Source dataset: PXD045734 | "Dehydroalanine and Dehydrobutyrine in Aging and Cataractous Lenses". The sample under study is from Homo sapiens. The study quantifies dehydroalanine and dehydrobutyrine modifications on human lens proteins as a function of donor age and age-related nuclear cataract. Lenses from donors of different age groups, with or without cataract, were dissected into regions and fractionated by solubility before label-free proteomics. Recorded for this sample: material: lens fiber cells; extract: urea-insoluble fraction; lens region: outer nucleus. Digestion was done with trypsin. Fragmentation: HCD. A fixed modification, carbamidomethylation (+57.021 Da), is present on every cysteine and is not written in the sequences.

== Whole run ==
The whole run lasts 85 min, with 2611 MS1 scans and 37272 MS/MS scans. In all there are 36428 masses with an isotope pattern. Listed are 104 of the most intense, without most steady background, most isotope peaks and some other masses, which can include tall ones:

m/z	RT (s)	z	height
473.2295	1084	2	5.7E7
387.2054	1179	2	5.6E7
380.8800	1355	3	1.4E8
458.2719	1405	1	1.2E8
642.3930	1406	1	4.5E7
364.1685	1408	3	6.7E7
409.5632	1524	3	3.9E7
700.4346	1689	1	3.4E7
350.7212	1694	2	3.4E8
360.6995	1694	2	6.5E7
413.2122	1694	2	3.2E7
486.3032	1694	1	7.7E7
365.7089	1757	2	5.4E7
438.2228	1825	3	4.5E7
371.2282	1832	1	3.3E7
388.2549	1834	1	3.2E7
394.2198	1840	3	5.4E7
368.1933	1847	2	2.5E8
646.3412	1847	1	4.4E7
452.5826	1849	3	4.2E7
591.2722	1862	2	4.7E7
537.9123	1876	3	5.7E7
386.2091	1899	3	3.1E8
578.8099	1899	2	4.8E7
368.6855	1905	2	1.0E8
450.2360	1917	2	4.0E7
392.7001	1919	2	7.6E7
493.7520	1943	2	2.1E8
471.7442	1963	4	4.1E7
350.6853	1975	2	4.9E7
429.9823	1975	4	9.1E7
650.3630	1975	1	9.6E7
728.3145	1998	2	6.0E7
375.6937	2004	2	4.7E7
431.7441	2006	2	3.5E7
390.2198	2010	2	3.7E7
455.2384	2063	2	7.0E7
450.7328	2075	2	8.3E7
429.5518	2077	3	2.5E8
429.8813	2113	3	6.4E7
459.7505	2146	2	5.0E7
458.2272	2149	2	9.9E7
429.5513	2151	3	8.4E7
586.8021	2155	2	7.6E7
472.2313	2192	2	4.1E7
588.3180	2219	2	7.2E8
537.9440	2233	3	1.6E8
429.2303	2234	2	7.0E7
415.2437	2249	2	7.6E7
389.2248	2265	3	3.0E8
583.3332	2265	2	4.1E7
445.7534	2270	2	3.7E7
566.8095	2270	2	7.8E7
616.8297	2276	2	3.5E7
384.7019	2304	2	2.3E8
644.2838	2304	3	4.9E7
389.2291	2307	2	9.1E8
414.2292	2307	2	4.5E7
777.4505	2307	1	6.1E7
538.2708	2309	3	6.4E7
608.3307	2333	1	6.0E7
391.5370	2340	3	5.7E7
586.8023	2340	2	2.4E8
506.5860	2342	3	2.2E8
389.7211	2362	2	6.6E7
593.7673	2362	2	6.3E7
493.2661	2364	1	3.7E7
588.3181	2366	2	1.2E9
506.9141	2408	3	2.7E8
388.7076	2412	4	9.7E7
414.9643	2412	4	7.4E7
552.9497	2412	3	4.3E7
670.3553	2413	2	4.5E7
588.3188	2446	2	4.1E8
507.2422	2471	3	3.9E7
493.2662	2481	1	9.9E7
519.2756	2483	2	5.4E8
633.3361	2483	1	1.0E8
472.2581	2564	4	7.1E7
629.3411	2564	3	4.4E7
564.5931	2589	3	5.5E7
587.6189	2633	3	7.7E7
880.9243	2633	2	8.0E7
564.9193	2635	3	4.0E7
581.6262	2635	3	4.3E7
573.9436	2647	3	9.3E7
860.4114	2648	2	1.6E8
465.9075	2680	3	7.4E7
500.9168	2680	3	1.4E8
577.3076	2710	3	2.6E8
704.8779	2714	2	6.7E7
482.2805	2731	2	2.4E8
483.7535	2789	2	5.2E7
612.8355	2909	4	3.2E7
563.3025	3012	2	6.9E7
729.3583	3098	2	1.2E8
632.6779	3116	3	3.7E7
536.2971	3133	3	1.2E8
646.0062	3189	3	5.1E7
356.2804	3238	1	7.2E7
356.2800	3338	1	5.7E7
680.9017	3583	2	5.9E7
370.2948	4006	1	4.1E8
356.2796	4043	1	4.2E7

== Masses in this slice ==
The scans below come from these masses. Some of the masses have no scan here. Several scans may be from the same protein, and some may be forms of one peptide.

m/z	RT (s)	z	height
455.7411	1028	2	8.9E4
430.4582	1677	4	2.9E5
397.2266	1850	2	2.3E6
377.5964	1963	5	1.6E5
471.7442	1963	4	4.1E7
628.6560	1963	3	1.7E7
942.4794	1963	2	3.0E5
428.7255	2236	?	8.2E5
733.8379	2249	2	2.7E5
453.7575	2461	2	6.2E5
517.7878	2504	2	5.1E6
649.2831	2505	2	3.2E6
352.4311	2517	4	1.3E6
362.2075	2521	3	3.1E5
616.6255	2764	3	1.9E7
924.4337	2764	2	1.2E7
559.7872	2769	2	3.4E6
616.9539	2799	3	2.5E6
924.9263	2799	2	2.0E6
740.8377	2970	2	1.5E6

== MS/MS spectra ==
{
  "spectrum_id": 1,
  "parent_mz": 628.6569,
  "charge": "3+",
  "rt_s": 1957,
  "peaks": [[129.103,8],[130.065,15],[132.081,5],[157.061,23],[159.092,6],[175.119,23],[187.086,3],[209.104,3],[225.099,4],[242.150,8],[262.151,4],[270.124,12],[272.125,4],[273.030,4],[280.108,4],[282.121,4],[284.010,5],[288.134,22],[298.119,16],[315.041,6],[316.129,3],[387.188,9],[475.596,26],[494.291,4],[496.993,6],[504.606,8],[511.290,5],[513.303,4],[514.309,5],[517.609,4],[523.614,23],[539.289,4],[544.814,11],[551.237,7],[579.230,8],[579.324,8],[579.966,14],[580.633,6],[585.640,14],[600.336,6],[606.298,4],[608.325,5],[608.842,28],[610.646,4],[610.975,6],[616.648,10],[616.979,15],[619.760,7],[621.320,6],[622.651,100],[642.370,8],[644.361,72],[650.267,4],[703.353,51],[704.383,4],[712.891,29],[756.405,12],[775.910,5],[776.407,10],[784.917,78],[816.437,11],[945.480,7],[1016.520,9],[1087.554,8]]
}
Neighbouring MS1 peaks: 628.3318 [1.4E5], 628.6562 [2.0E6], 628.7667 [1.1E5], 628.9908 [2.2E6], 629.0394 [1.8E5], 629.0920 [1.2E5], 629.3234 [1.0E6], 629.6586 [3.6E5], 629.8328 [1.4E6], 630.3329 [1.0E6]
Peaks accounted for: y1 +R 175.119, y8^2+ 494.291, y9^2+ +T 544.814, y10^2+ +Q 608.842, y11^2+ +A 644.361, y12^2+ +H 712.891, y13^2+ +S 756.405, y13^3+ 504.606, y14^2+ +G 784.917, y14^3+ 523.614, y15^3+ +W 585.640, b2 +EW 316.129, y4-NH3 514.309, y5-NH3 642.370, y12-NH3^2+ 704.383, y14-H2O^2+ 775.910, y14-NH3^2+ 776.407, b2-H2O 298.119, b5-H2O 579.230, b6-H2O 650.267, a2 288.134, parent-H2O^3+ 622.651, HA internal 209.104, SH internal 225.099, QI internal 242.150, GSH internal 282.121, imm(W) 159.092
Likeliest peptide: EWGSHAQTSQIQSIRR 0.99
Source protein: Beta-crystallin A3 (CRYBA1, P05813)

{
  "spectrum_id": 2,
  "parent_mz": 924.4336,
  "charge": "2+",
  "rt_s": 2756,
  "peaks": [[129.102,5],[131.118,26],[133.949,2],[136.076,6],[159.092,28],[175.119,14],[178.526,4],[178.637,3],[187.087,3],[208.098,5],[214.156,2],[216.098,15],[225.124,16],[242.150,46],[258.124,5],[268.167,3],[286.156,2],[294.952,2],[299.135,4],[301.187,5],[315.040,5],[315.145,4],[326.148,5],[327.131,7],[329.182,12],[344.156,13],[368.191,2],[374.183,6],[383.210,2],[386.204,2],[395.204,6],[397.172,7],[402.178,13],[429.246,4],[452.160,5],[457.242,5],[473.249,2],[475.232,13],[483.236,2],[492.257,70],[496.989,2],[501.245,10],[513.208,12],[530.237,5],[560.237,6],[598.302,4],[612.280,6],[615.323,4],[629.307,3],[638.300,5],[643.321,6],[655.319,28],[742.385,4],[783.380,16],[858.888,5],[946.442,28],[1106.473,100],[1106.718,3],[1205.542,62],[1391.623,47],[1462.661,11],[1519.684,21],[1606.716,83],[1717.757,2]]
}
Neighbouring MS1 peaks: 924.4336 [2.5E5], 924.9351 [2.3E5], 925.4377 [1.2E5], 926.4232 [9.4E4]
Peaks accounted for: y1 +R 175.119, y3 +GY 395.204, y4 +P 492.257, y5 +Y 655.319, y6 +Q 783.380, y7 +Y 946.442, y8 +C 1106.473, y9 +V 1205.542, y10 +W 1391.623, y11 +A 1462.661, y12 +G 1519.684, y13 +S 1606.716, b2 +IQ 242.150, b3 +S 329.182, b4 +G 386.204, b5 +A 457.242, b6 +W 643.321, b7 +V 742.385, y4-NH3 475.232, y5-NH3 638.300, y14-NH3 1717.757, y14-H2O^2+ 858.888, b2-NH3 225.124, b4-H2O 368.191, a2 214.156, a3 301.187, a5 429.246, a6 615.323, QS internal 216.098, AW internal 258.124, WV internal 286.156, GAW internal 315.145, QSGA internal 344.156, SGAW internal 402.178, CYQ internal 452.160, imm(Y) 136.076, imm(W) 159.092
Likeliest peptide: IQSGAWVCYQYPGYR 0.99
Source protein: Beta-crystallin A3 (CRYBA1, P05813)

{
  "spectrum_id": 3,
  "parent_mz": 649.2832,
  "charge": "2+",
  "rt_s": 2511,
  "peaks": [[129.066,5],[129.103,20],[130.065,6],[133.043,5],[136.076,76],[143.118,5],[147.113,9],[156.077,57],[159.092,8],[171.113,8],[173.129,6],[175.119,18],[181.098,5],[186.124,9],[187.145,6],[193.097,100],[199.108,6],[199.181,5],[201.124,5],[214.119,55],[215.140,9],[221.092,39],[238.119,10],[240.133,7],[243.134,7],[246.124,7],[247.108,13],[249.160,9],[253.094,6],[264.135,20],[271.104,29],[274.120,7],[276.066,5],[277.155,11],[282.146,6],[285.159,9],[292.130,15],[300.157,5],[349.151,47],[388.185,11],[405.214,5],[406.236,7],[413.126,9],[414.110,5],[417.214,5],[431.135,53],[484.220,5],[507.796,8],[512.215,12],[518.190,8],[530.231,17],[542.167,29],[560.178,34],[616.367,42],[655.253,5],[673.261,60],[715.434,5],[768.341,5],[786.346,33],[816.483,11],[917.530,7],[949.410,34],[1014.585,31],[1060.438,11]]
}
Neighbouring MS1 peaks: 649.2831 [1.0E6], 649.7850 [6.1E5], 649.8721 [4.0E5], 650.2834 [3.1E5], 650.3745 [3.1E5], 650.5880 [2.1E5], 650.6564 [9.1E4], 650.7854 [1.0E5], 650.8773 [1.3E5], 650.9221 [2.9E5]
Peaks accounted for: y1 +H 156.077, y2 +D 271.104, y3 +C 431.135, y4 +E 560.178, y5 +L 673.261, y6 +I 786.346, y7 +Y 949.410, b2 +GY 221.092, b3 +Q 349.151, b4 +Y 512.215, y2-H2O 253.094, y3-H2O 413.126, y4-H2O 542.167, y5-H2O 655.253, y6-H2O 768.341, y8-NH3 1060.438, y8-H2O^2+ 530.231, a2 193.097, a4 484.220, LE-CO internal 215.140, LE internal 243.134, YI-CO internal 249.160, YQ-CO internal 264.135, CD internal 276.066, YI internal 277.155, YQ internal 292.130, QYI internal 405.214, LECD internal 518.190, imm(C(cam)) 133.043, imm(Y) 136.076
Likeliest peptide: GYQYILECDH 0.99
Source protein: Beta-crystallin A3 (CRYBA1, P05813)

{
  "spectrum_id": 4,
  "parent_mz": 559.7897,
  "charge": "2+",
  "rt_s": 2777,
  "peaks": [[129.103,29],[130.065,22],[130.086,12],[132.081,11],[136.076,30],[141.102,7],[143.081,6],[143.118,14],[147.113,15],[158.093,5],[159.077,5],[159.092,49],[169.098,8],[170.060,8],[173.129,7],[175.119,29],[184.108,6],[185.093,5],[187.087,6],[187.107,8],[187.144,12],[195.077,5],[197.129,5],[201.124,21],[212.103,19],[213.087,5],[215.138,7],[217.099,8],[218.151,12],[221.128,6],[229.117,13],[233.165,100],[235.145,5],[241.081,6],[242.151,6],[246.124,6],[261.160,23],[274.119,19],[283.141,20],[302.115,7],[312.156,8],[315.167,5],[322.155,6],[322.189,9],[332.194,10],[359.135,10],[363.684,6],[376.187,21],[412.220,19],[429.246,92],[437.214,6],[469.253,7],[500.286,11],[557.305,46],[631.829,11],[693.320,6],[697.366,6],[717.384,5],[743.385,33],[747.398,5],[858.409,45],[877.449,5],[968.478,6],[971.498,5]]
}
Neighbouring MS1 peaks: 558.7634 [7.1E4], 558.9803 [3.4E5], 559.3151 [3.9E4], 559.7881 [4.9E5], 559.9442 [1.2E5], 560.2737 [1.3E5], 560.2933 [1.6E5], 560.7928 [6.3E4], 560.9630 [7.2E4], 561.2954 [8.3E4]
Peaks accounted for: y1 +K 147.113, y2 +A 218.151, y3 +N 332.194, y4 +P 429.246, y5 +A 500.286, y6 +G 557.305, y7 +W 743.385, y8 +D 858.409, y9 +L 971.498, b2 +FL 261.160, b3 +D 376.187, y1-H2O 129.103, y1-NH3 130.086, y2-NH3 201.124, y3-NH3 315.167, y4-NH3 412.220, y7-NH3^2+ 363.684, a2 233.165, AP-CO internal 141.102, AP internal 169.098, PN-CO internal 184.108, PN internal 212.103, LD internal 229.117, DW-CO internal 274.119, APN internal 283.141, DW internal 302.115, DWG internal 359.135, imm(W) 159.092
Likeliest peptide: FLDWGAPNAK 0.99
Source protein: Gamma-crystallin B (CRYGB, P07316)

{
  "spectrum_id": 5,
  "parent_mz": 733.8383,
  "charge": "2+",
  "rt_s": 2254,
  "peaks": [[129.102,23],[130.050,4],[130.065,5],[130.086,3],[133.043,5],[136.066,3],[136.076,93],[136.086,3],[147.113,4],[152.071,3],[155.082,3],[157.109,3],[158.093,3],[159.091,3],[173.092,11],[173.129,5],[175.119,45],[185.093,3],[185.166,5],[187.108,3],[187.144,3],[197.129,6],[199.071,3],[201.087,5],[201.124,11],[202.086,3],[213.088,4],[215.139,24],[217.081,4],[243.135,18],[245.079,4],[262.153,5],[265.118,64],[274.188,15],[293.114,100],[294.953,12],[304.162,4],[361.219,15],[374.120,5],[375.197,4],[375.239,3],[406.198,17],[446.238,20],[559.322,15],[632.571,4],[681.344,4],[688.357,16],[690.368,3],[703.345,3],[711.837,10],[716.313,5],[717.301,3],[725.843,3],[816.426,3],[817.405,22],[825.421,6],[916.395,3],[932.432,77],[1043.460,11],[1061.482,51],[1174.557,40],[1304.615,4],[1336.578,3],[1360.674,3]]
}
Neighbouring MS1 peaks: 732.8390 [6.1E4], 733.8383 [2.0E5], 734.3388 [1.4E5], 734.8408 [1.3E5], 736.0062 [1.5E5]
Peaks accounted for: y1 +R 175.119, y2 +E 304.162, y3 +A 375.197, y4 +A 446.238, y5 +I 559.322, y6 +E 688.357, y7 +E 817.405, y8 +N[+0.9840] 932.432, y9 +E 1061.482, y10 +L 1174.557, b2 +YE 293.114, b3 +L 406.198, y1-H2O 157.109, y1-NH3 158.093, y9-H2O 1043.460, a2 265.118, AE-CO internal 173.092, AE internal 201.087, EL-CO internal 215.139, EN[+0.9840]-CO internal 217.081, EL internal 243.135, EN[+0.9840] internal 245.079, EN[+0.9840]E internal 374.120, imm(Y) 136.076
Likeliest peptide: YELEN[+0.9840]EEIAAER 0.99
Source protein: Lengsin (LGSN, Q5TDP6)

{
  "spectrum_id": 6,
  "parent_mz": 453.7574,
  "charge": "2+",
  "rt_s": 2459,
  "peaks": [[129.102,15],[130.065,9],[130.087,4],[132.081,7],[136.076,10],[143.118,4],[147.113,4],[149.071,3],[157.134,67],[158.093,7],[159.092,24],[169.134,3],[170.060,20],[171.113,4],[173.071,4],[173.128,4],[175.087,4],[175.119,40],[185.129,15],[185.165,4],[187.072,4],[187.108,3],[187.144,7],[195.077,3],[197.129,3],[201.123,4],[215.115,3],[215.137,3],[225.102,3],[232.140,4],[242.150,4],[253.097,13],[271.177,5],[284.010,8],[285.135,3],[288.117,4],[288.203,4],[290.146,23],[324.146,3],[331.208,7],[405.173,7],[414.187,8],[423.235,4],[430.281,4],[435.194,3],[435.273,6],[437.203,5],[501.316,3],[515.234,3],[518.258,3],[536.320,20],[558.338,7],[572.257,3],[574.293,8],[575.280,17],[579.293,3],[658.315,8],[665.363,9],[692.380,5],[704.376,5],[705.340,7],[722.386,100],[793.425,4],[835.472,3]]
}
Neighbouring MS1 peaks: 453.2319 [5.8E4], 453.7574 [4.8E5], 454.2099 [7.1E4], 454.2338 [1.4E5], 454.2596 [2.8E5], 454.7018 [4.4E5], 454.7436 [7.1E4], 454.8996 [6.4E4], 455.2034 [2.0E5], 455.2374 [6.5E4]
Peaks accounted for: y1 +R 175.119, y2 +I 288.203, y3 +F 435.273, y4 +T 536.320, y5 +E 665.363, y6 +G 722.386, y7 +L 835.472, b2 +AL 185.129, b3 +G 242.150, y1-NH3 158.093, y2-NH3 271.177, y6-H2O 704.376, a2 157.134, LG-CO internal 143.118, LG internal 171.113, GE internal 187.072, GET internal 288.117
Likeliest peptide: ALGETFIR 0.99
Source protein: Lengsin (LGSN, Q5TDP6)

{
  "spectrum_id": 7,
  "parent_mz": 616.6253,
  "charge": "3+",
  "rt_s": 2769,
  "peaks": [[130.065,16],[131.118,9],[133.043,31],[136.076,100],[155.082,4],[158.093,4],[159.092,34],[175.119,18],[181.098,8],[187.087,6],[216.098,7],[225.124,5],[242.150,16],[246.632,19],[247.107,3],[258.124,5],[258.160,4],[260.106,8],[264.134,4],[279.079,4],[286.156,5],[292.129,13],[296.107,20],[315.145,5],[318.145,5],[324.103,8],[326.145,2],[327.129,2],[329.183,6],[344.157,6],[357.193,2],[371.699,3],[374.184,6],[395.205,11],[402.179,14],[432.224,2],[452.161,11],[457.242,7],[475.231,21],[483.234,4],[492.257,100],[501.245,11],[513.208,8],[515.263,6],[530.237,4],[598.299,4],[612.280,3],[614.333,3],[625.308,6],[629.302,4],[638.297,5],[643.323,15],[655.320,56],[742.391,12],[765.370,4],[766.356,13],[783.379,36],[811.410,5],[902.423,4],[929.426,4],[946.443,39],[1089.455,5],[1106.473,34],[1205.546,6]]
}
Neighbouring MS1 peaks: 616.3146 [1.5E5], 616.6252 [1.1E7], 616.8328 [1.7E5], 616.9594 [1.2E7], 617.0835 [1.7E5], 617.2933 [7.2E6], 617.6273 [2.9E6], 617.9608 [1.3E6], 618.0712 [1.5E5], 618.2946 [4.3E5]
Same neutral mass as scan 2, in a different charge state and at about the same time. Shared peaks include that scan's y1, y3, y4, y5, y6, y7, y8 and y9.
Peaks accounted for: y1 +R 175.119, y3 +GY 395.205, y4 +P 492.257, y4^2+ 246.632, y5 +Y 655.320, y6 +Q 783.379, y7 +Y 946.443, y8 +C 1106.473, y9 +V 1205.546, b2 +IQ 242.150, b3 +S 329.183, b5 +GA 457.242, b6 +W 643.323, b7 +V 742.391, b8 +C 902.423, y1-NH3 158.093, y4-NH3 475.231, y5-NH3 638.297, y6-NH3 766.356, y8-NH3 1089.455, b2-NH3 225.124, b6-H2O 625.308, PG internal 155.082, QS internal 216.098, AW internal 258.124, WV-CO internal 258.160, VC internal 260.106, YQ-CO internal 264.134, WV internal 286.156, YQ internal 292.129, CY-CO internal 296.107, GAW internal 315.145, YPG internal 318.145, CY internal 324.103, QSGA internal 344.157, AWV internal 357.193, SGAW internal 402.179, CYQ internal 452.161, imm(C(cam)) 133.043, imm(Y) 136.076, imm(W) 159.092
Likeliest peptide: IQSGAWVCYQYPGYR 0.99
Source protein: Beta-crystallin A3 (CRYBA1, P05813)

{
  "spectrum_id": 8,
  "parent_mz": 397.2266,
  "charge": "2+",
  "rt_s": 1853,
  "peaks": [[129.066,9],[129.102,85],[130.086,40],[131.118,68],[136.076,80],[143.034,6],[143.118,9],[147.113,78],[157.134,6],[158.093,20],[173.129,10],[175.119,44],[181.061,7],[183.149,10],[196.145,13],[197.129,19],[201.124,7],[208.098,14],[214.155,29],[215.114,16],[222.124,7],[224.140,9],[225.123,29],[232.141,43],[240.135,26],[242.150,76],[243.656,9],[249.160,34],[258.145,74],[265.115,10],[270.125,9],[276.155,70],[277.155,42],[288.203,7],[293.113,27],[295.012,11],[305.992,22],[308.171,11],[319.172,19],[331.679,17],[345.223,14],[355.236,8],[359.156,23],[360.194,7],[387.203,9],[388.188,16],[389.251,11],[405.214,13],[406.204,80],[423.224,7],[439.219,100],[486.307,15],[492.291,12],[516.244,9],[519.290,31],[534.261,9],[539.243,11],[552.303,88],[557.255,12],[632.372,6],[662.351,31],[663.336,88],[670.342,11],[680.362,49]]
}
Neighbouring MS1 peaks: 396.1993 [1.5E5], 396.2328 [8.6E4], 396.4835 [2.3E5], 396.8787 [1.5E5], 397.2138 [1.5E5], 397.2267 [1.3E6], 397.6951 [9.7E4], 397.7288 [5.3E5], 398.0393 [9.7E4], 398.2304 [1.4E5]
Peaks accounted for: no ion series assigned
Likeliest peptide: no reliable match

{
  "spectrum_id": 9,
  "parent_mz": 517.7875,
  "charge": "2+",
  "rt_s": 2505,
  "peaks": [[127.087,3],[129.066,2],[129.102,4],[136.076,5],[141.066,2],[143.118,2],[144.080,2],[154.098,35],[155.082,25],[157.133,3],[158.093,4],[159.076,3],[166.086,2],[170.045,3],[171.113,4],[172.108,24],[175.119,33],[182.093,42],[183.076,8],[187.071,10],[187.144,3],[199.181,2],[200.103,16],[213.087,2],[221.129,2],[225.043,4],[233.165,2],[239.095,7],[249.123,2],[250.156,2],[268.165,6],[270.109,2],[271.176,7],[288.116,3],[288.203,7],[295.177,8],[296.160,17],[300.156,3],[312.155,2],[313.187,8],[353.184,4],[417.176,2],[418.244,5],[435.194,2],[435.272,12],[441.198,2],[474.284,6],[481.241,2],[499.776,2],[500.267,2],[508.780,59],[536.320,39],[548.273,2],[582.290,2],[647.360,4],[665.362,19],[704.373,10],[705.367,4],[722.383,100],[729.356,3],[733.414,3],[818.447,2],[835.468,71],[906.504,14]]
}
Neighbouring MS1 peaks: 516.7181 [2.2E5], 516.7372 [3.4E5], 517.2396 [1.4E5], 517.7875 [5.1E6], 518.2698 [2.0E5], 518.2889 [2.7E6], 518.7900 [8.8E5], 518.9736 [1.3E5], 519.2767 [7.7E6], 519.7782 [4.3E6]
Compared with scan 6, the neutral mass is about 128.06 Da heavier. Recurring here: scan 6's y1, y2, y3, y4, y5, y6 and y7. Shifted by that mass: that scan's b2 to 313.187 (b3 here).
Peaks accounted for: y1 +R 175.119, y2 +I 288.203, y3 +F 435.272, y4 +T 536.320, y5 +E 665.362, y6 +G 722.383, y7 +L 835.468, y8 +A 906.504, b2 +QA 200.103, b3 +L 313.187, y1-NH3 158.093, y2-NH3 271.176, y6-H2O 704.373, y7-NH3 818.447, b2-H2O 182.093, b2-NH3 183.076, b3-H2O 295.177, b3-NH3 296.160, b4-NH3 353.184, b5-H2O 481.241, b6-H2O 582.290, b7-H2O 729.356, a2 172.108, parent-H2O^2+ 508.780, LG-CO internal 143.118, GE-CO internal 159.076, LG internal 171.113, GE internal 187.071, TF-CO internal 221.129, TF internal 249.123, LGE internal 300.156
Likeliest peptide: QALGETFIR 0.99
Source protein: Lengsin (LGSN, Q5TDP6)

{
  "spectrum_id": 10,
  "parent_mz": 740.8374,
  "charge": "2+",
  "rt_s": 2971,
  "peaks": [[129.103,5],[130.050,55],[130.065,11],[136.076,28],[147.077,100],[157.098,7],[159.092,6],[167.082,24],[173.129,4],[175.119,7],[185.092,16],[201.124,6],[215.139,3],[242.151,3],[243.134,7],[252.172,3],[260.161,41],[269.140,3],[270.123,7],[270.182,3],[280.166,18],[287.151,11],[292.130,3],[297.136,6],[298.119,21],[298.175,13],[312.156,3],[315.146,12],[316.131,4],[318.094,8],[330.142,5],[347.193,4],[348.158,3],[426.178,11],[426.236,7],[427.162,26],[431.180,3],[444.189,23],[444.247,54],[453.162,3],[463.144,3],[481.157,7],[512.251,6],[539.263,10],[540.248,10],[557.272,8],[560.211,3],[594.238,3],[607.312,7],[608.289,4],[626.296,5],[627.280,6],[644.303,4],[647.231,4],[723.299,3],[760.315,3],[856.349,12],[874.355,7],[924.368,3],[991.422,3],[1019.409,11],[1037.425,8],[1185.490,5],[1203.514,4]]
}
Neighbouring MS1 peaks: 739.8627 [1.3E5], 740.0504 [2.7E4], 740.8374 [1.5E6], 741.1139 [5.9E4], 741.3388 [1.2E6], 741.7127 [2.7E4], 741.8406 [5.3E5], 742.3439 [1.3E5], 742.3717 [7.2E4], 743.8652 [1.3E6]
Peaks accounted for: y1 +Q 147.077, y2 +L 260.161, y3 +S 347.193, y4 +P 444.247, y5 +Y 607.312, b2 +QW 315.146, b3 +E 444.189, b4 +I 557.272, b5 +S 644.303, b7 +DD 874.355, b8 +Y 1037.425, y1-NH3 130.050, y2-H2O 242.151, y2-NH3 243.134, y4-H2O 426.236, b2-H2O 297.136, b2-NH3 298.119, b3-H2O 426.178, b3-NH3 427.162, b4-H2O 539.263, b4-NH3 540.248, b5-H2O 626.296, b5-NH3 627.280, b7-H2O 856.349, b8-H2O 1019.409, b10-H2O 1203.514, a2 287.151, PS-CO internal 157.098, PS-H2O internal 167.082, IS-CO internal 173.129, PS internal 185.092, IS internal 201.124, PSL-H2O internal 280.166, PSL internal 298.175, WE internal 316.131, SDD internal 318.094, YPS internal 348.158, ISDD internal 431.180, SDDY internal 481.157, imm(Y) 136.076, imm(W) 159.092
Likeliest peptide: QWEISDDYPSLQ 0.99
Source protein: Beta-crystallin A3 (CRYBA1, P05813)

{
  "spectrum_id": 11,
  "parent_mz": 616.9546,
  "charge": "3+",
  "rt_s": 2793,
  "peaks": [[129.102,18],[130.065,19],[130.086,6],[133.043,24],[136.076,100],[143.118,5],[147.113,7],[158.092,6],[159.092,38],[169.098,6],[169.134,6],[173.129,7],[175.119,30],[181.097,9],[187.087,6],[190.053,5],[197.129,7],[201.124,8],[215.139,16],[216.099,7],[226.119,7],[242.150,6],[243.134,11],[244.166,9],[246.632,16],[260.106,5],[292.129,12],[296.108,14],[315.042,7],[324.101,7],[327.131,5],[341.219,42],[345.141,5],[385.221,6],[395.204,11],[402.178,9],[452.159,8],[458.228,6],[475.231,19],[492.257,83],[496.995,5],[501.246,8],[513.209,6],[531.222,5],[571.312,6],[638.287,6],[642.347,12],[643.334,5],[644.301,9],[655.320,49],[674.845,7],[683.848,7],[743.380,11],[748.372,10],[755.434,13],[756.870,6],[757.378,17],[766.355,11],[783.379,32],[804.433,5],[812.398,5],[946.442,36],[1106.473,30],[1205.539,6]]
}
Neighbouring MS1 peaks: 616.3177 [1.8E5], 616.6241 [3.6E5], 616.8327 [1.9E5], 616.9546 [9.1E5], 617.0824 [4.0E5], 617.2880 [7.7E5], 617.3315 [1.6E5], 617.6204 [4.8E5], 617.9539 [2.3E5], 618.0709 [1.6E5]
Against scan 7, the neutral mass is about 0.99 Da heavier. Shared peaks include scan 7's y3, y4, y4^2+, y5, y6, y7, y8 and y9. Moved by the same mass: that scan's b2 to 243.134, b5 to 458.228, b6 to 644.301, b7 to 743.380.
Peaks accounted for: y1 +R 175.119, y3 +GY 395.204, y4 +P 492.257, y4^2+ 246.632, y5 +Y 655.320, y6 +Q 783.379, y7 +Y 946.442, y8 +C 1106.473, y9 +V 1205.539, b2 +IQ[+0.9840] 243.134, b5 +SGA 458.228, b6 +W 644.301, b7 +V 743.380, y1-NH3 158.092, y4-NH3 475.231, y5-NH3 638.287, y6-NH3 766.355, a2 215.139, SGA internal 216.099, VC internal 260.106, YQ internal 292.129, CY-CO internal 296.108, CY internal 324.101, Q[+0.9840]SGA internal 345.141, SGAW internal 402.178, CYQ internal 452.159, imm(C(cam)) 133.043, imm(Y) 136.076, imm(W) 159.092
Likeliest peptide: IQ[+0.9840]SGAWVCYQYPGYR 0.95
Source protein: Beta-crystallin A3 (CRYBA1, P05813)

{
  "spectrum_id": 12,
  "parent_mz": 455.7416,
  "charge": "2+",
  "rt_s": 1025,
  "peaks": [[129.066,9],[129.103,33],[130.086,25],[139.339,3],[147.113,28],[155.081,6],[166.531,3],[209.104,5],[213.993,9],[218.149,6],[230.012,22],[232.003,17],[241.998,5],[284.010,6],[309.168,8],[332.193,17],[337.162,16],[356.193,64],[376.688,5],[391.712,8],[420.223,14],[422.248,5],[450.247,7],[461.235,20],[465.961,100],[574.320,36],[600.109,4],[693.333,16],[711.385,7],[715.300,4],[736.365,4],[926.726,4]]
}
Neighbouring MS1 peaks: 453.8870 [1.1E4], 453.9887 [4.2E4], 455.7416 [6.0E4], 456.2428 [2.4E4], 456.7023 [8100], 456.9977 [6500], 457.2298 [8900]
Peaks accounted for: y1 +K 147.113, y2 +A 218.149, y4 +GG 332.193, y5 +Q[+0.9840] 461.235, y6 +L 574.320, y7 +H 711.385, y7^2+ 356.193, y8^2+ +A 391.712, y9^2+ +G 420.223, b2 +AG 129.066, b4 +AH 337.162, b5 +L 450.247, b8 +Q[+0.9840]GG 693.333, y1-H2O 129.103, y1-NH3 130.086, a4 309.168, a5 422.248, AH internal 209.104
Likeliest peptide: AGAHLQ[+0.9840]GGAK 0.99
Source protein: Glyceraldehyde-3-phosphate dehydrogenase (GAPDH, P04406)

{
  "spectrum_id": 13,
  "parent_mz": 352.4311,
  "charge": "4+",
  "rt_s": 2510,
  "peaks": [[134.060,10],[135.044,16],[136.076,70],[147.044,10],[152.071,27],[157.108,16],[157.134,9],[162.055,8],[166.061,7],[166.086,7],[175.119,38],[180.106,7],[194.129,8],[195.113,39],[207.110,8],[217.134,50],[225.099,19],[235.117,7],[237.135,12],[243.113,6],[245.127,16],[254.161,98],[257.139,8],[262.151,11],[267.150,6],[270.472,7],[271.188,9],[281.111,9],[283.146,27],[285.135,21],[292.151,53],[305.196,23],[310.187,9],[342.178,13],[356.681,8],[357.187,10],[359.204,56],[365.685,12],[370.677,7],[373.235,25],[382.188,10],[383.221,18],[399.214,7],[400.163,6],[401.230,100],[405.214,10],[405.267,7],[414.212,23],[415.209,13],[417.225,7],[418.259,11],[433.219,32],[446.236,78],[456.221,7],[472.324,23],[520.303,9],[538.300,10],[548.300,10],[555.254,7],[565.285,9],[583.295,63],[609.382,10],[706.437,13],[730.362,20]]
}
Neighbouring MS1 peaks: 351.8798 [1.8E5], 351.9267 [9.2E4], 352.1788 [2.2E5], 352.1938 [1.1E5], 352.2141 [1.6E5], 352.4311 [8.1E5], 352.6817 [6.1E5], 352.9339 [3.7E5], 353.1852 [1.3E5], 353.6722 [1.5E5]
Peaks accounted for: no ion series assigned
Likeliest peptide: not identified

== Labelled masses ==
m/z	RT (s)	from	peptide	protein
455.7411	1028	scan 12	AGAHLQ[+0.9840]GGAK	GAPDH
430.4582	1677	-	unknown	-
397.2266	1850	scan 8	unknown	-
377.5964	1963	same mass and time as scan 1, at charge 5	EWGSHAQTSQIQSIRR	CRYBA1
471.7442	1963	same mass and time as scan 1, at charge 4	EWGSHAQTSQIQSIRR	CRYBA1
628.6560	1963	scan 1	EWGSHAQTSQIQSIRR	CRYBA1
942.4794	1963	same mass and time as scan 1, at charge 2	EWGSHAQTSQIQSIRR	CRYBA1
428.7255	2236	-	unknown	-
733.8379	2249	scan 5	YELEN[+0.9840]EEIAAER	LGSN
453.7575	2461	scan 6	ALGETFIR	LGSN
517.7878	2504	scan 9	QALGETFIR	LGSN
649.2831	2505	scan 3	GYQYILECDH	CRYBA1
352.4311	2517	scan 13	unknown	-
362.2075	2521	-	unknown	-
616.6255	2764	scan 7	IQSGAWVCYQYPGYR	CRYBA1
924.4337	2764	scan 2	IQSGAWVCYQYPGYR	CRYBA1
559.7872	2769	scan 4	FLDWGAPNAK	CRYGB
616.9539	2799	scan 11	IQ[+0.9840]SGAWVCYQYPGYR	CRYBA1
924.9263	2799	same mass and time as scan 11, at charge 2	IQ[+0.9840]SGAWVCYQYPGYR	CRYBA1
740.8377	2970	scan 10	QWEISDDYPSLQ	CRYBA1

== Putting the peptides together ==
- Scans 1, 2, 3, 7, 10 and 11: 4 peptides of Beta-crystallin A3 (CRYBA1, P05813). These scans cover residues 138-149, 163-187 and 197-212 of its 215 residues.
- Scans 5, 6 and 9: 3 peptides of Lengsin (LGSN, Q5TDP6). These scans cover residues 474-482 and 490-501 of its 509 residues.